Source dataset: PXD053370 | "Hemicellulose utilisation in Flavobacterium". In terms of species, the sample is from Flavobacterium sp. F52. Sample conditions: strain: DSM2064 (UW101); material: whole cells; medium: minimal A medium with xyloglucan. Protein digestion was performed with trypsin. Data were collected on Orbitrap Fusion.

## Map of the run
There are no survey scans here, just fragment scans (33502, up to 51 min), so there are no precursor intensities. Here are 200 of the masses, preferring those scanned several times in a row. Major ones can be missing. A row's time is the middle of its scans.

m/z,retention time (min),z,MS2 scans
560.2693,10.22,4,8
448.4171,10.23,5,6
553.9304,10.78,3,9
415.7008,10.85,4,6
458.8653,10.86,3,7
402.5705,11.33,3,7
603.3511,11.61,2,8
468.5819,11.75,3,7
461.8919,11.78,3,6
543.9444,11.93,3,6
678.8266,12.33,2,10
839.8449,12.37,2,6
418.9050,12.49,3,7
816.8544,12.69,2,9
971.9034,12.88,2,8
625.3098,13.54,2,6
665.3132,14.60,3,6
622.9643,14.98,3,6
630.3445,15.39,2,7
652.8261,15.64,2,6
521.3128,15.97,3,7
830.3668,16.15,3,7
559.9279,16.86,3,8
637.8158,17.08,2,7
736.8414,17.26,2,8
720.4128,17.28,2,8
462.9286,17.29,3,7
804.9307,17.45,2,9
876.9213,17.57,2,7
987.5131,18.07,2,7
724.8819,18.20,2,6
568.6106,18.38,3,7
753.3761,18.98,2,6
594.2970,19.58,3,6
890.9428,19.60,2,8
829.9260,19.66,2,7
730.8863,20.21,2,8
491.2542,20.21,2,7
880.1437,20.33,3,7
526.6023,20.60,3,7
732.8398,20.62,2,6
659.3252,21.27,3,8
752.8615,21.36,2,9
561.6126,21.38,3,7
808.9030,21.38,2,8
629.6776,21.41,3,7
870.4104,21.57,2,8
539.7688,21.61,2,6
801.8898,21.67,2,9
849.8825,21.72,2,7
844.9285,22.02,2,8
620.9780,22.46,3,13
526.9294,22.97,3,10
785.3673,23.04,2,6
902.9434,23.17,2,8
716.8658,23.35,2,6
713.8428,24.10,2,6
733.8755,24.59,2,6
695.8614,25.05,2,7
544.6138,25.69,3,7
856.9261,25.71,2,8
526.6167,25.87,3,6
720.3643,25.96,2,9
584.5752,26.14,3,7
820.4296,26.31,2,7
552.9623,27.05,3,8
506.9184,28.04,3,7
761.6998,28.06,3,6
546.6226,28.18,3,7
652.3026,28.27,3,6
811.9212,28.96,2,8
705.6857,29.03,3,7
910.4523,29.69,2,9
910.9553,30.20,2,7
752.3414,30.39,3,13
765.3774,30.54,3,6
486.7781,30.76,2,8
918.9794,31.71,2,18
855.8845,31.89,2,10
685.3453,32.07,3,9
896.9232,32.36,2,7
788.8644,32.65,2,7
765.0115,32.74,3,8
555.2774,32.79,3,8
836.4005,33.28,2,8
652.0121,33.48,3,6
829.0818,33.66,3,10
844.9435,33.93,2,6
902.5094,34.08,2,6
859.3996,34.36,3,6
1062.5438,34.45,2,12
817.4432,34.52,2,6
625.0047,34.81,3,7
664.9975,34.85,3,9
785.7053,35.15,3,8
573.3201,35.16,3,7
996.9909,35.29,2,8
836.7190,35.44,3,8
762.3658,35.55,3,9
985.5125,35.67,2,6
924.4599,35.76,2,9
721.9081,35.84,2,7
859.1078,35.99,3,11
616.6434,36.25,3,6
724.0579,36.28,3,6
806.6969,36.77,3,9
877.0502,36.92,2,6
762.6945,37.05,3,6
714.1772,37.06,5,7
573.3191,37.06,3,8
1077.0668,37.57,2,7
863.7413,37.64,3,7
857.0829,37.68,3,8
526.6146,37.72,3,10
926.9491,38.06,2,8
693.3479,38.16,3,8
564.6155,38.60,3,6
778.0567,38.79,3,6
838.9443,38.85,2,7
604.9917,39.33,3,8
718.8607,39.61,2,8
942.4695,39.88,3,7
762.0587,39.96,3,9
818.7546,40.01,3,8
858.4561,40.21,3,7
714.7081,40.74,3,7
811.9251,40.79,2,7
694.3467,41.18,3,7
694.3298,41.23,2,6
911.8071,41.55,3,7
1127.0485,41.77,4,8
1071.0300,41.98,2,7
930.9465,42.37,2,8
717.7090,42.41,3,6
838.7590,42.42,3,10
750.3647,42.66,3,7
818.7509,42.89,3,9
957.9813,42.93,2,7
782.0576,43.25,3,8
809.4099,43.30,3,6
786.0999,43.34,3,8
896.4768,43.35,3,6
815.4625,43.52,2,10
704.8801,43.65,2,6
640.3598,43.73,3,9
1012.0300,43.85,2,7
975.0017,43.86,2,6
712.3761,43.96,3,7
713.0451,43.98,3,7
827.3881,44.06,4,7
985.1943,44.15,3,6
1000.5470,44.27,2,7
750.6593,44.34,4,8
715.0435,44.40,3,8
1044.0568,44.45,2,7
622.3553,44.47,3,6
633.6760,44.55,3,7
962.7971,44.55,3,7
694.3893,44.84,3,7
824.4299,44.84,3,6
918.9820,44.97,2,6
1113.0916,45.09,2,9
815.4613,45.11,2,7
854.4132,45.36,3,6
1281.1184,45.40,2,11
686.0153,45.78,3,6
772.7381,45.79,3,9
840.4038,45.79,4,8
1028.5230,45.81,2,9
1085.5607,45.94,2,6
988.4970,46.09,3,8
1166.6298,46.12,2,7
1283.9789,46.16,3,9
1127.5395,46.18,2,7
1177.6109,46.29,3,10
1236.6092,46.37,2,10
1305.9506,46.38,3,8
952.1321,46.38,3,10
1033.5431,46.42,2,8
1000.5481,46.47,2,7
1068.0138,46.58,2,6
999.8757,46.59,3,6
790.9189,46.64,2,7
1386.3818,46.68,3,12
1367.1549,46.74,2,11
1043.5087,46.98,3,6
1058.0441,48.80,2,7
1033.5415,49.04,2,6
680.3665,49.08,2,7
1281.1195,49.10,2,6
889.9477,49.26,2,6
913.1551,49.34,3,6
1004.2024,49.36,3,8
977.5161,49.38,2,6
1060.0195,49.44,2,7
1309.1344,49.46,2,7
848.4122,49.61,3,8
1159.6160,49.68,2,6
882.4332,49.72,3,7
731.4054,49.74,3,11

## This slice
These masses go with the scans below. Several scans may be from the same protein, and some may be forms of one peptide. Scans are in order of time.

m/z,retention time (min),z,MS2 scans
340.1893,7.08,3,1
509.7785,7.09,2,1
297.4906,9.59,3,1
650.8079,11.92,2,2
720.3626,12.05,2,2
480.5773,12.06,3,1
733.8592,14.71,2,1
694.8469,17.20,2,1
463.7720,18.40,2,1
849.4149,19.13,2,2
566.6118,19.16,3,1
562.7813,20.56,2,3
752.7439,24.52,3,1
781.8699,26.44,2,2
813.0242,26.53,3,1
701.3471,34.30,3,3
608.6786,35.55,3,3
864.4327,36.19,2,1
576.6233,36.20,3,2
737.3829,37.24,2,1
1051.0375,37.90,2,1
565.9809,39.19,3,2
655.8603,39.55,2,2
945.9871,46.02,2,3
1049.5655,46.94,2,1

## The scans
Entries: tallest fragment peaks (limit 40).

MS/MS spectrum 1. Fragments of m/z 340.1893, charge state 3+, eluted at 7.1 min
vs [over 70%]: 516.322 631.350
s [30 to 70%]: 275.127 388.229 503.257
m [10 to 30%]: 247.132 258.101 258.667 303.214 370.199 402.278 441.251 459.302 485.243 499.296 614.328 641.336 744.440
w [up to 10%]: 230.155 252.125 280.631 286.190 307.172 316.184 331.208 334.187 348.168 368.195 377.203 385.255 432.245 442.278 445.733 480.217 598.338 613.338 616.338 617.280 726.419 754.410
Sequence: HHLDGGVRK
Est. probability: 99%
From: Small ribosomal subunit protein bS16 (rpsP, A0A1G5BCA0, Flavobacterium anhuiense)
Fragment assignments:
m/z 303.214: y2
m/z 402.278: y3
m/z 459.302: y4
m/z 230.155: y4++
m/z 516.322: y5
m/z 258.667: y5++
m/z 631.350: y6
m/z 316.184: y6++
m/z 744.440: y7
m/z 441.251: y8++
m/z 275.127: b2
m/z 252.125: b4++
m/z 280.631: b5++
m/z 617.280: b6
m/z 286.190: y2-NH3
m/z 385.255: y3-NH3
m/z 442.278: y4-NH3
m/z 499.296: y5-NH3
m/z 613.338: y6-H2O
m/z 614.328: y6-NH3
m/z 307.172: y6-H2O++
m/z 726.419: y7-H2O
m/z 432.245: y8-H2O++
m/z 370.199: b3-H2O
m/z 247.132: a2
m/z 334.187: p-H2O+++

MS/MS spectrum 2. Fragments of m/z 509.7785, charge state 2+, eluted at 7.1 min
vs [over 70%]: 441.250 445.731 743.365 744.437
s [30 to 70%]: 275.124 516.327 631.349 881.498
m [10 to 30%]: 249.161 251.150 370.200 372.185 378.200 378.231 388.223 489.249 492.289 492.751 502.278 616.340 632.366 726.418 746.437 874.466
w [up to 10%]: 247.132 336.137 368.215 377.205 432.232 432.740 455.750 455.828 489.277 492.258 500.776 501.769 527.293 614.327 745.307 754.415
Same neutral mass as scan 1, in a different charge state and at about the same time. Shared peaks include that scan's b2, y5, y6, y7 and y8++.
Sequence: HHLDGGVRK
Est. probability: 99%
From: Small ribosomal subunit protein bS16 (rpsP, A0A1G5BCA0, Flavobacterium anhuiense)
Fragment assignments:
m/z 516.327: y5
m/z 631.349: y6
m/z 744.437: y7
m/z 881.498: y8
m/z 441.250: y8++
m/z 275.124: b2
m/z 614.327: y6-NH3
m/z 726.418: y7-H2O
m/z 432.740: y8-NH3++
m/z 370.200: b3-H2O
m/z 247.132: a2
m/z 500.776: p-H2O++
m/z 251.150: int(HL)

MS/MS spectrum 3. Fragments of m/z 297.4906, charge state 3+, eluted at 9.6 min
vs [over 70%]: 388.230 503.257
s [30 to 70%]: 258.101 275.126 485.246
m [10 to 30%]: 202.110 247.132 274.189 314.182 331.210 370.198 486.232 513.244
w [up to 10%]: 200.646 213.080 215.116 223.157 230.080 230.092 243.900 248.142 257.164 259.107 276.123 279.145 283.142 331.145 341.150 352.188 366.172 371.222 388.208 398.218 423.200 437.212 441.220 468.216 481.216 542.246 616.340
Relative to scan 2, this peptide measures about 128.09 Da lighter. The peaks in common include that scan's b2. Moved by the same mass: scan 2's y5 to 388.230 (y4 here), y6 to 503.257 (y5 here), y7 to 616.340 (y6 here).
Sequence: HHLDGGVR
Est. probability: 99%
From: Small ribosomal subunit protein bS16 (rpsP, A0A1G5BCA0, Flavobacterium anhuiense)
Fragment assignments:
m/z 274.189: y2
m/z 331.210: y3
m/z 388.230: y4
m/z 503.257: y5
m/z 616.340: y6
m/z 275.126: b2
m/z 388.208: b3
m/z 257.164: y2-NH3
m/z 314.182: y3-NH3
m/z 485.246: y5-H2O
m/z 486.232: y5-NH3
m/z 370.198: b3-H2O
m/z 542.246: b5-H2O
m/z 247.132: a2
m/z 423.200: int(HLDG)

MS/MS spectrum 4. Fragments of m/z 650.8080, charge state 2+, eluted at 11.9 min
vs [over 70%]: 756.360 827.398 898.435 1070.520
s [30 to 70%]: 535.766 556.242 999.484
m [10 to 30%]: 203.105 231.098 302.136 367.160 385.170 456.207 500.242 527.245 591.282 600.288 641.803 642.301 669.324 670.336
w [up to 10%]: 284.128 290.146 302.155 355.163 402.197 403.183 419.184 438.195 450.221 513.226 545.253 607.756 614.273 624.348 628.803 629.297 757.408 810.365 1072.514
Sequence: TEATAASIHEDR
Est. probability: 99%
Fragment assignments:
m/z 290.146: y2
m/z 419.184: y3
m/z 556.242: y4
m/z 669.324: y5
m/z 756.360: y6
m/z 827.398: y7
m/z 898.435: y8
m/z 999.484: y9
m/z 500.242: y9++
m/z 1070.520: y10
m/z 535.766: y10++
m/z 600.288: y11++
m/z 231.098: b2
m/z 302.136: b3
m/z 403.183: b4
m/z 545.253: b6
m/z 810.365: y7-NH3
m/z 591.282: y11-H2O++
m/z 284.128: b3-H2O
m/z 385.170: b4-H2O
m/z 456.207: b5-H2O
m/z 527.245: b6-H2O
m/z 614.273: b7-H2O
m/z 203.105: a2
m/z 641.803: p-H2O++
m/z 642.301: p-NH3++

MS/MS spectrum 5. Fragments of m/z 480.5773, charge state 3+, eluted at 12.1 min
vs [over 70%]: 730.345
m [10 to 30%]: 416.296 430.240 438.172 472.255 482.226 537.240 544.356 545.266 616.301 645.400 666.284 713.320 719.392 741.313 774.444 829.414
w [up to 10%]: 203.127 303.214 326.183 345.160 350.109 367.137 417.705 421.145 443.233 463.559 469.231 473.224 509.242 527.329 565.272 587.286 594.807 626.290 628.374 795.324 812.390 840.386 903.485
Sequence: NHDAVEETQLKR
Est. probability: 99%
Fragment assignments:
m/z 303.214: y2
m/z 416.296: y3
m/z 544.356: y4
m/z 645.400: y5
m/z 774.444: y6
m/z 903.485: y7
m/z 594.807: y10++
m/z 367.137: b3
m/z 438.172: b4
m/z 537.240: b5
m/z 666.284: b6
m/z 795.324: b7
m/z 527.329: y4-NH3
m/z 628.374: y5-NH3
m/z 350.109: b3-NH3
m/z 421.145: b4-NH3
m/z 509.242: a5
Probably mixed in: MVNADSPAR/2 at m/z 480.73, with b3 345.160, y4 430.240, y5 545.266, y6 616.301, y7 730.345, y8 829.414

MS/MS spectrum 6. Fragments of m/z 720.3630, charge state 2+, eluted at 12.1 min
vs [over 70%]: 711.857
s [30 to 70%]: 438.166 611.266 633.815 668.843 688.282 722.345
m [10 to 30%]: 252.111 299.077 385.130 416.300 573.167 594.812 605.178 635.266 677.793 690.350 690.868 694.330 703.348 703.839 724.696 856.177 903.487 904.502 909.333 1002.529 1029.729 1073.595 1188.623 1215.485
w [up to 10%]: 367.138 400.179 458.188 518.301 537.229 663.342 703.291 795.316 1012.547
The same neutral mass as scan 5, in a different charge state and at about the same time. Recurring here: scan 5's b3, b4, b7, y3, y7 and y10++.
Sequence: NHDAVEETQLKR
Est. probability: 99%
Fragment assignments:
m/z 416.300: y3
m/z 903.487: y7
m/z 1073.595: y9
m/z 1188.623: y10
m/z 594.812: y10++
m/z 663.342: y11++
m/z 252.111: b2
m/z 367.138: b3
m/z 438.166: b4
m/z 795.316: b7
m/z 711.857: p-NH3++

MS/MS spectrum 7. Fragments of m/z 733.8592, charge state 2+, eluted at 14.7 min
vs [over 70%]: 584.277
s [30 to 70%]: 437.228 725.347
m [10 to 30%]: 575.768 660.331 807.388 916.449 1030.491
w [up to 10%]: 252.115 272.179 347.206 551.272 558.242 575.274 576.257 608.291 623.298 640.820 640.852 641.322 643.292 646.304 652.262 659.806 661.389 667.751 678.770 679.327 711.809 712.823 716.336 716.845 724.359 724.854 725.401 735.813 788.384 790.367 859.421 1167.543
Sequence: WLHNGAQPTDTAR
Est. probability: 99%
From: Small ribosomal subunit protein bS16 (rpsP, A0A1G5BCA0, Flavobacterium anhuiense)
Fragment assignments:
m/z 347.206: y3
m/z 660.331: y6
m/z 788.384: y7
m/z 859.421: y8
m/z 916.449: y9
m/z 1030.491: y10
m/z 1167.543: y11
m/z 584.277: y11++
m/z 640.820: y12++
m/z 437.228: b3
m/z 551.272: b4
m/z 608.291: b5
m/z 679.327: b6
m/z 807.388: b7
m/z 643.292: y6-NH3
m/z 575.274: y11-H2O++
m/z 575.768: y11-NH3++
m/z 790.367: b7-NH3
m/z 272.179: a2
m/z 724.854: p-H2O++
m/z 725.347: p-NH3++
m/z 641.322: y12++ isotope

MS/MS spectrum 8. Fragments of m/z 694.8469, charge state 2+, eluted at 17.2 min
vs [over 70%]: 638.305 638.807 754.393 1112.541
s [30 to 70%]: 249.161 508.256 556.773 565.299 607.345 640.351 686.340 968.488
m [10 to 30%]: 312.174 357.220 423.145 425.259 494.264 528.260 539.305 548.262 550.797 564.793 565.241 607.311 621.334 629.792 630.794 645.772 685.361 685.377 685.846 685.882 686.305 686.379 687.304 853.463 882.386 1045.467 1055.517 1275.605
Sequence: LYGSDVNTNIHR
Est. probability: 99%
Fragment assignments:
m/z 312.174: y2
m/z 425.259: y3
m/z 539.305: y4
m/z 640.351: y5
m/z 754.393: y6
m/z 853.463: y7
m/z 968.488: y8
m/z 1055.517: y9
m/z 528.260: y9++
m/z 1112.541: y10
m/z 556.773: y10++
m/z 1275.605: y11
m/z 638.305: y11++
m/z 548.262: y10-NH3++
m/z 629.792: y11-NH3++
m/z 249.161: a2
m/z 685.846: p-H2O++
m/z 686.340: p-NH3++
m/z 638.807: y11++ isotope

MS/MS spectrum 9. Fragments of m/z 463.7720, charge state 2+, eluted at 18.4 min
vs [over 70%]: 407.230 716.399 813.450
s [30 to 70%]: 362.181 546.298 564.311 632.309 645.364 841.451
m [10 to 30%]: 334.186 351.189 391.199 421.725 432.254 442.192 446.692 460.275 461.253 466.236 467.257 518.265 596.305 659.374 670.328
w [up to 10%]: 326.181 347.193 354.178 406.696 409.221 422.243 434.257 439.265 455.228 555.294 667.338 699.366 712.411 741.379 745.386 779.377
Sequence: LPAVNSAVR
Est. probability: 99%
Fragment assignments:
m/z 432.254: y4
m/z 546.298: y5
m/z 645.364: y6
m/z 716.399: y7
m/z 813.450: y8
m/z 407.230: y8++
m/z 699.366: y7-NH3
m/z 564.311: b6-H2O

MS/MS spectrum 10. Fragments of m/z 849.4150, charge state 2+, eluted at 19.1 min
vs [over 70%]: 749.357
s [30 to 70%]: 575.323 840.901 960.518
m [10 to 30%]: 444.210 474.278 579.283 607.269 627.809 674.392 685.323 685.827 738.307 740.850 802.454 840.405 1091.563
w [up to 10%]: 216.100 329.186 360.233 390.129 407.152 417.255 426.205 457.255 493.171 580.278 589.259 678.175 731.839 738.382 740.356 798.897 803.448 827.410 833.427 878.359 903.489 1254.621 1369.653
Sequence: TVQDYMGTQVTGGGRK
Est. probability: 95%
Other possibilities: TVQDYMGTQVTGNRK - 5%
Fragment assignments for the leading candidate:
m/z 360.233: y3
m/z 417.255: y4
m/z 474.278: y5
m/z 575.323: y6
m/z 674.392: y7
m/z 802.454: y8
m/z 903.489: y9
m/z 960.518: y10
m/z 1091.563: y11
m/z 1254.621: y12
m/z 627.809: y12++
m/z 1369.653: y13
m/z 685.323: y13++
m/z 749.357: y14++
m/z 798.897: y15++
m/z 329.186: b3
m/z 444.210: b4
m/z 607.269: b5
m/z 738.307: b6
m/z 457.255: y5-NH3
m/z 740.356: y14-H2O++
m/z 740.850: y14-NH3++
m/z 426.205: b4-H2O
m/z 589.259: b5-H2O
m/z 878.359: b8-H2O
m/z 840.405: p-H2O++
m/z 840.901: p-NH3++
m/z 407.152: int(QDY)
m/z 685.827: y13++ isotope

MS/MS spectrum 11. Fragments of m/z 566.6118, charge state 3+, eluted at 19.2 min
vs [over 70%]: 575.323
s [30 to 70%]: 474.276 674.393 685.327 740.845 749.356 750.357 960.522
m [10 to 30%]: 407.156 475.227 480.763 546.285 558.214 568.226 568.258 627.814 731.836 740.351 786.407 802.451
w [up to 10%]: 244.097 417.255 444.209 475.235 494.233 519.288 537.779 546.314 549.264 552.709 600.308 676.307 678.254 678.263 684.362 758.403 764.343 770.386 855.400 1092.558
Same neutral mass as scan 10, at another charge and at about the same time. Recurring here: scan 10's y5, y6, y7, y8, y10, y12++, y13++ and y14++.
Sequence: TVQDYMGTQVTGGGRK
Est. probability: 65%
Other possibilities: TVQDYMGTQVTGNRK - 35%
Fragment assignments for the leading candidate:
m/z 417.255: y4
m/z 474.276: y5
m/z 575.323: y6
m/z 674.393: y7
m/z 802.451: y8
m/z 960.522: y10
m/z 480.763: y10++
m/z 546.285: y11++
m/z 627.814: y12++
m/z 685.327: y13++
m/z 749.356: y14++
m/z 444.209: b4
m/z 740.351: y14-H2O++
m/z 740.845: y14-NH3++
m/z 407.156: int(QDY)

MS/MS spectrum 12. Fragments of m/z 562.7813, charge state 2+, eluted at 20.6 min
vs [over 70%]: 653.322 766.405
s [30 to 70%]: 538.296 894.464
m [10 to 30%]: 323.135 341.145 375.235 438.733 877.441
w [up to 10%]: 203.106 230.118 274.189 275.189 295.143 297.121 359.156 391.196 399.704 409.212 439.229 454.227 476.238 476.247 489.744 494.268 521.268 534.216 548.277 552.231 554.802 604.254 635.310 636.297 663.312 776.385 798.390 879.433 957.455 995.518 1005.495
Sequence: ETQLDYTVR
Est. probability: 99%
Fragment assignments:
m/z 274.189: y2
m/z 375.235: y3
m/z 538.296: y4
m/z 653.322: y5
m/z 766.405: y6
m/z 894.464: y7
m/z 995.518: y8
m/z 359.156: b3
m/z 521.268: y4-NH3
m/z 635.310: y5-H2O
m/z 636.297: y5-NH3
m/z 877.441: y7-NH3
m/z 438.733: y7-H2O++
m/z 439.229: y7-NH3++
m/z 489.744: y8-NH3++
m/z 341.145: b3-H2O
m/z 454.227: b4-H2O
m/z 203.106: a2

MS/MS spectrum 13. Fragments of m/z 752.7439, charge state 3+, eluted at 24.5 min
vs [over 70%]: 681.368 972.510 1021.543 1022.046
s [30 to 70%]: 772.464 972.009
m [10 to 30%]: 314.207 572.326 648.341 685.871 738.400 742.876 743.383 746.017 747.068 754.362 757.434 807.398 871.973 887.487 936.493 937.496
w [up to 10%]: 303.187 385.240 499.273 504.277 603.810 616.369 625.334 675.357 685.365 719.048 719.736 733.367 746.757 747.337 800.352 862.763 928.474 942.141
Sequence: TLVAENDELKKQN(+0.98)GVLTVQR
Est. probability: 90%
Fragment assignments:
m/z 616.369: y5
m/z 772.464: y7
m/z 887.487: y8
m/z 572.326: y10++
m/z 757.434: y13++
m/z 871.973: y15++
m/z 936.493: y16++
m/z 972.009: y17++
m/z 648.341: y17+++
m/z 1021.543: y18++
m/z 681.368: y18+++
m/z 314.207: b3
m/z 385.240: b4
m/z 685.365: b12++
m/z 742.876: b13++
m/z 499.273: y9-H2O++
m/z 747.068: p-NH3+++
m/z 743.383: b13++ isotope
m/z 972.510: y17++ isotope
m/z 1022.046: y18++ isotope

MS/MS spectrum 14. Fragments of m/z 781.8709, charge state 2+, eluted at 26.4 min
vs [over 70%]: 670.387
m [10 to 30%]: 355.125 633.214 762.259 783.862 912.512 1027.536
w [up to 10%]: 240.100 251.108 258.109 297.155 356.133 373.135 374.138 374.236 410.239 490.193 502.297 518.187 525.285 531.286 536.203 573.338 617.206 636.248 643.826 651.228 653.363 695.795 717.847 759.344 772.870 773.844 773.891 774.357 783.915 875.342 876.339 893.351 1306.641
Sequence: EQDYDELPAQINK
Est. probability: 99%
Fragment assignments:
m/z 374.236: y3
m/z 502.297: y4
m/z 573.338: y5
m/z 670.387: y6
m/z 912.512: y8
m/z 1027.536: y9
m/z 258.109: b2
m/z 373.135: b3
m/z 536.203: b4
m/z 651.228: b5
m/z 893.351: b7
m/z 653.363: y6-NH3
m/z 240.100: b2-H2O
m/z 355.125: b3-H2O
m/z 518.187: b4-H2O
m/z 633.214: b5-H2O
m/z 762.259: b6-H2O
m/z 875.342: b7-H2O
m/z 876.339: b7-NH3
m/z 772.870: p-H2O++
m/z 297.155: int(PAQ)
m/z 410.239: int(LPAQ)

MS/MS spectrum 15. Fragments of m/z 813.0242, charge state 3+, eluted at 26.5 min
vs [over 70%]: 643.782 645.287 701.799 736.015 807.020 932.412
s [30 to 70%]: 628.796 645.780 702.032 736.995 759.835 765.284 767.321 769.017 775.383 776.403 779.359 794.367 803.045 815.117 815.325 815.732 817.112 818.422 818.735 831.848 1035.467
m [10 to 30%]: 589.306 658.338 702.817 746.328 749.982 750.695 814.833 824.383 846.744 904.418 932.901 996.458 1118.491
Sequence: MAEDKNYLADHNMEWNGGSVR
Est. probability: 90%
Fragment assignments:
m/z 589.306: y6
m/z 775.383: y7
m/z 904.418: y8
m/z 1035.467: y9
m/z 643.782: y11++
m/z 701.799: b12++
m/z 767.321: b13++
m/z 831.848: b14++
m/z 807.020: p-H2O+++

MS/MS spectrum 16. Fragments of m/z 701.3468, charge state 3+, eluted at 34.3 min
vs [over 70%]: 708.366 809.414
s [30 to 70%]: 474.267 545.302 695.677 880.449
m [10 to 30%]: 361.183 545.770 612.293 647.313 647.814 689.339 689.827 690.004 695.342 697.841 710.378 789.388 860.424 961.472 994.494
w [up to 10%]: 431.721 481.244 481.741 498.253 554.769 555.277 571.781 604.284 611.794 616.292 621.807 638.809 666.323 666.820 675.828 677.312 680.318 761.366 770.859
Sequence: FKNNN(+0.98)GIATFNATYALGER
Est. probability: 70%
Other possibilities: FKNN(+0.98)NGIATFNATYALGER - 15%; FKN(+0.98)NNGIATFNATYALGER - 10%
Fragment assignments for the leading candidate:
m/z 361.183: y3
m/z 474.267: y4
m/z 545.302: y5
m/z 708.366: y6
m/z 809.414: y7
m/z 880.449: y8
m/z 994.494: y9
m/z 621.807: y11++
m/z 789.388: b7
m/z 860.424: b8
m/z 961.472: b9
m/z 481.244: b9++
m/z 554.769: b10++
m/z 611.794: b11++
m/z 647.313: b12++
m/z 697.841: b13++
m/z 431.721: y8-H2O++
m/z 545.770: b10-H2O++
m/z 770.859: b14-NH3++
m/z 695.342: p-H2O+++
m/z 695.677: p-NH3+++
m/z 555.277: b10++ isotope
m/z 647.814: b12++ isotope

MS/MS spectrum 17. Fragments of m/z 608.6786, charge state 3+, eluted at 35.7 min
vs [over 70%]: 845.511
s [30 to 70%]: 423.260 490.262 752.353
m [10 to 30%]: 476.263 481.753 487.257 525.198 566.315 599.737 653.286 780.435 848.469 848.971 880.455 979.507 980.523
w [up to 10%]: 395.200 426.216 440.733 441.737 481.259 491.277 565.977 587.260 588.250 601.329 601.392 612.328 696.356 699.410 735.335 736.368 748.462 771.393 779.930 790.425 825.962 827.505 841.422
Sequence: KHEEEVKVPFLELVK
Est. probability: 99%
From: Inner membrane metabolite transport protein YhjE (yhjE, A0AAC9D136, Flavobacterium anhuiense)
Fragment assignments:
m/z 601.392: y5
m/z 748.462: y6
m/z 845.511: y7
m/z 423.260: y7++
m/z 779.930: y13++
m/z 848.469: y14++
m/z 565.977: y14+++
m/z 395.200: b3
m/z 653.286: b5
m/z 752.353: b6
m/z 880.455: b7
m/z 440.733: b7++
m/z 979.507: b8
m/z 490.262: b8++
m/z 612.328: b10++
m/z 827.505: y7-H2O
m/z 735.335: b6-NH3
m/z 481.259: b8-H2O++
m/z 481.753: b8-NH3++
m/z 487.257: int(PFLE)
m/z 699.410: int(PFLELV)
m/z 848.971: y14++ isotope

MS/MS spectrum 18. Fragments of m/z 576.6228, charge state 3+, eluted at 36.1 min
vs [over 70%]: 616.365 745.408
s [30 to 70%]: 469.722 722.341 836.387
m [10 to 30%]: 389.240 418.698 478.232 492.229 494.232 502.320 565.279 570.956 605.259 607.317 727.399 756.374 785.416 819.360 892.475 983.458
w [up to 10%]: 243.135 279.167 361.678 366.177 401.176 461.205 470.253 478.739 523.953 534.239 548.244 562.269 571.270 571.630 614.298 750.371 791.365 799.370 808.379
Sequence: LQHDLDNFENILEK
Est. probability: 99%
Fragment assignments:
m/z 389.240: y3
m/z 502.320: y4
m/z 616.365: y5
m/z 745.408: y6
m/z 892.475: y7
m/z 494.232: b4
m/z 607.317: b5
m/z 722.341: b6
m/z 361.678: b6++
m/z 836.387: b7
m/z 418.698: b7++
m/z 983.458: b8
m/z 492.229: b8++
m/z 791.365: b13++
m/z 727.399: y6-H2O
m/z 799.370: y13-NH3++
m/z 819.360: b7-NH3
m/z 548.244: b9-NH3++
m/z 605.259: b10-NH3++
m/z 570.956: p-NH3+++
m/z 243.135: int(LE)
m/z 366.177: int(HDL)

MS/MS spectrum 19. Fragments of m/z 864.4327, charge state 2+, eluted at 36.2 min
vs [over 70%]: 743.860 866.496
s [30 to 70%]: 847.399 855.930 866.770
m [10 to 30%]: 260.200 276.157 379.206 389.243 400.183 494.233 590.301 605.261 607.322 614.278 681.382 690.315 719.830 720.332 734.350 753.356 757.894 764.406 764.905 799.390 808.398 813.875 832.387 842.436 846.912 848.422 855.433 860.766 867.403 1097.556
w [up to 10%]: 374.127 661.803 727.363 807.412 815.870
The same neutral mass as scan 18, in a different charge state and at about the same time. Recurring here: that scan's b4, b5 and y3.
Sequence: LQHDLDNFENILEK
Est. probability: 90%
Fragment assignments:
m/z 276.157: y2
m/z 389.243: y3
m/z 743.860: y12++
m/z 379.206: b3
m/z 494.233: b4
m/z 607.322: b5
m/z 799.390: y13-NH3++
m/z 590.301: b5-NH3
m/z 605.261: b10-NH3++
m/z 661.803: b11-NH3++
m/z 855.433: p-H2O++
m/z 855.930: p-NH3++

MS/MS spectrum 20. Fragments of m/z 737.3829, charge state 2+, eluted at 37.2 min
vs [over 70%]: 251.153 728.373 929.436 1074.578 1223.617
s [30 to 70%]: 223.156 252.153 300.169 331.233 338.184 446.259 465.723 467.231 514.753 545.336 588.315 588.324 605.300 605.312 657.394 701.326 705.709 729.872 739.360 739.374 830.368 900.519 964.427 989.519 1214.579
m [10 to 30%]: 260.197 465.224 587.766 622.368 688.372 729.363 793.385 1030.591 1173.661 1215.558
Sequence: HLSFTDEVVDAIK
Est. probability: 99%
Fragment assignments:
m/z 260.197: y2
m/z 331.233: y3
m/z 446.259: y4
m/z 545.336: y5
m/z 989.519: y9
m/z 1223.617: y11
m/z 251.153: b2
m/z 338.184: b3
m/z 701.326: b6
m/z 830.368: b7
m/z 929.436: b8
m/z 465.224: b8++
m/z 514.753: b9++
m/z 1214.579: b11
m/z 467.231: b4-H2O
m/z 223.156: a2
m/z 728.373: p-H2O++

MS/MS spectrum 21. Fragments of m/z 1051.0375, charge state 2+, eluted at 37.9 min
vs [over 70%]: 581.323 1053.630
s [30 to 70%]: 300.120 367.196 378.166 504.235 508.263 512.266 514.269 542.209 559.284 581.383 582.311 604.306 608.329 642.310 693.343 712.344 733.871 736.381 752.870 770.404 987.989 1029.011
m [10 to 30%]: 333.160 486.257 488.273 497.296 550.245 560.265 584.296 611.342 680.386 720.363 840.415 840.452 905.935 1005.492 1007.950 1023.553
Sequence: GVISELYGKEEESVGTYIK
Est. probability: 60%
Other possibilities: other - 40%
Fragment assignments:
m/z 581.323: y5
m/z 680.386: y6
m/z 486.257: b5

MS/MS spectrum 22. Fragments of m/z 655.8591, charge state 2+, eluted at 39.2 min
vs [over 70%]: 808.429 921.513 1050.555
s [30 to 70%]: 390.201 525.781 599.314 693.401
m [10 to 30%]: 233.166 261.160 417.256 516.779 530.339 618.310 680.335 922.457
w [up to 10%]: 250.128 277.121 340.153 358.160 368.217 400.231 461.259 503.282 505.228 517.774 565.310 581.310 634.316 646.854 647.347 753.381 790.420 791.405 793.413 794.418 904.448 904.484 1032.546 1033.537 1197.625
Sequence: FLEKKFEQNK
Est. probability: 80%
Other possibilities: LFEKKFEQNK - 10%
Fragment assignments for the leading candidate:
m/z 793.413: y6
m/z 921.513: y7
m/z 461.259: y7++
m/z 261.160: b2
m/z 390.201: b3
m/z 1050.555: b8
m/z 525.781: b8++
m/z 904.484: b7-H2O
m/z 1032.546: b8-H2O
m/z 1033.537: b8-NH3
m/z 516.779: b8-H2O++
m/z 233.166: a2
m/z 646.854: p-H2O++
m/z 647.347: p-NH3++
m/z 794.418: y6 isotope

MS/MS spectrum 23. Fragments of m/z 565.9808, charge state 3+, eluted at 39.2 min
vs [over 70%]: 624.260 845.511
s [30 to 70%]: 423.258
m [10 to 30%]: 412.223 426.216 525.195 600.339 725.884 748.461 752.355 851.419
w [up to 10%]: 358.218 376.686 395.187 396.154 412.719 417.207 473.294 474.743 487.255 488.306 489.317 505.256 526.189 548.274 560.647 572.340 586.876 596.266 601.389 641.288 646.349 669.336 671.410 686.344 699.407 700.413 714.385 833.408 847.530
Relative to scan 17, the neutral mass is about 128.09 Da lighter. Shared peaks include scan 17's y5, y6, y7 and y7++. Moved by the same mass, divided by the ion's charge: scan 17's b5 to 525.195 (b4 here), b6 to 624.260 (b5 here), b7 to 752.355 (b6 here), b7++ to 376.686 (b6++ here), b8 to 851.419 (b7 here).
Sequence: HEEEVKVPFLELVK
Est. probability: 99%
From: Inner membrane metabolite transport protein YhjE (yhjE, A0AAC9D136, Flavobacterium anhuiense)
Fragment assignments:
m/z 488.306: y4
m/z 601.389: y5
m/z 748.461: y6
m/z 845.511: y7
m/z 423.258: y7++
m/z 396.154: b3
m/z 525.195: b4
m/z 624.260: b5
m/z 752.355: b6
m/z 376.686: b6++
m/z 851.419: b7
m/z 426.216: b7++
m/z 474.743: b8++
m/z 548.274: b9++
m/z 669.336: b11++
m/z 725.884: b12++
m/z 833.408: b7-H2O
m/z 417.207: b7-H2O++
m/z 596.266: a5
m/z 487.255: int(PFLE)
m/z 600.339: int(PFLEL)
m/z 699.407: int(PFLELV)

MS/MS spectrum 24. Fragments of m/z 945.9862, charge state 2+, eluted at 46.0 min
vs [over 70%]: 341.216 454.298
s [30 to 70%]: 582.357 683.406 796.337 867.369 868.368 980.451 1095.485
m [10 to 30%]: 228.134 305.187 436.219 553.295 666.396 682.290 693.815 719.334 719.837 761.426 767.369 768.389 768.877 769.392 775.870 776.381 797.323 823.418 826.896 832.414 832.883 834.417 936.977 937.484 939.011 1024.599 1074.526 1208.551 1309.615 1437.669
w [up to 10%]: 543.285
Sequence: NIILQTLDLANDMMASK
Est. probability: 99%
Fragment assignments:
m/z 305.187: y3
m/z 436.219: y4
m/z 682.290: y6
m/z 796.337: y7
m/z 867.369: y8
m/z 980.451: y9
m/z 1095.485: y10
m/z 1208.551: y11
m/z 1309.615: y12
m/z 1437.669: y13
m/z 719.334: y13++
m/z 775.870: y14++
m/z 832.414: y15++
m/z 228.134: b2
m/z 341.216: b3
m/z 454.298: b4
m/z 582.357: b5
m/z 683.406: b6
m/z 1024.599: b9
m/z 767.369: y14-NH3++
m/z 823.418: y15-H2O++
m/z 936.977: p-H2O++
m/z 937.484: p-NH3++
m/z 719.837: y13++ isotope

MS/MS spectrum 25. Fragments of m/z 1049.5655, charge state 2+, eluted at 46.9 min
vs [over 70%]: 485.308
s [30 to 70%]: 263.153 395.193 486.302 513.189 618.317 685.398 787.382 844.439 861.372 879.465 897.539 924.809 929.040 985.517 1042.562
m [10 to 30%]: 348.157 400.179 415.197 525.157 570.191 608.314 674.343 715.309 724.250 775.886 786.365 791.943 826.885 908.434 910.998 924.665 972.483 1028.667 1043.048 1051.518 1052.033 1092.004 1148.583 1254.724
Sequence: LEGINFGNWVAVALEPLQK
Est. probability: 60%
Other possibilities: other - 40%
Fragment assignments:
m/z 485.308: y4
m/z 897.539: y8
m/z 674.343: b6

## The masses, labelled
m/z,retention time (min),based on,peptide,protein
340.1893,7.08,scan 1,HHLDGGVRK,rpsP
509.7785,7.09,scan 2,HHLDGGVRK,rpsP
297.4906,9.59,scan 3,HHLDGGVR,rpsP
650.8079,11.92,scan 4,TEATAASIHEDR,-
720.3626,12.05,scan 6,NHDAVEETQLKR,-
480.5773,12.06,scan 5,NHDAVEETQLKR,-
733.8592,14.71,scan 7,WLHNGAQPTDTAR,rpsP
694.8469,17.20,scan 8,LYGSDVNTNIHR,-
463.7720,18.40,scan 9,LPAVNSAVR,-
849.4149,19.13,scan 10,TVQDYMGTQVTGGGRK,-
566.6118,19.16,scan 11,TVQDYMGTQVTGGGRK (uncertain),-
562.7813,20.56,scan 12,ETQLDYTVR,-
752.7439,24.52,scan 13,TLVAENDELKKQN(+0.98)GVLTVQR,-
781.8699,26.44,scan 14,EQDYDELPAQINK,-
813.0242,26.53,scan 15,MAEDKNYLADHNMEWNGGSVR,-
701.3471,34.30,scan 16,FKNNN(+0.98)GIATFNATYALGER (site uncertain),-
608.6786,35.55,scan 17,KHEEEVKVPFLELVK,yhjE
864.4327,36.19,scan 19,LQHDLDNFENILEK,-
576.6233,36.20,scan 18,LQHDLDNFENILEK,-
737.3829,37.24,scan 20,HLSFTDEVVDAIK,-
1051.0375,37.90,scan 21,GVISELYGKEEESVGTYIK (uncertain),-
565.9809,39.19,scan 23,HEEEVKVPFLELVK,yhjE
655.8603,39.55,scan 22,FLEKKFEQNK (uncertain),-
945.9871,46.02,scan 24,NIILQTLDLANDMMASK,-
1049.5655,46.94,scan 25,LEGINFGNWVAVALEPLQK (uncertain),-

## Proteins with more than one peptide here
- Scans 1, 2, 3 and 7: 3 peptides of Small ribosomal subunit protein bS16 (rpsP, A0A1G5BCA0, Flavobacterium anhuiense). These scans cover residues 59-71 and 83-91 of its 186 residues.
- Scans 17 and 23: 2 peptides of Inner membrane metabolite transport protein YhjE (yhjE, A0AAC9D136, Flavobacterium anhuiense). These scans cover residues 221-235 of its 425 residues.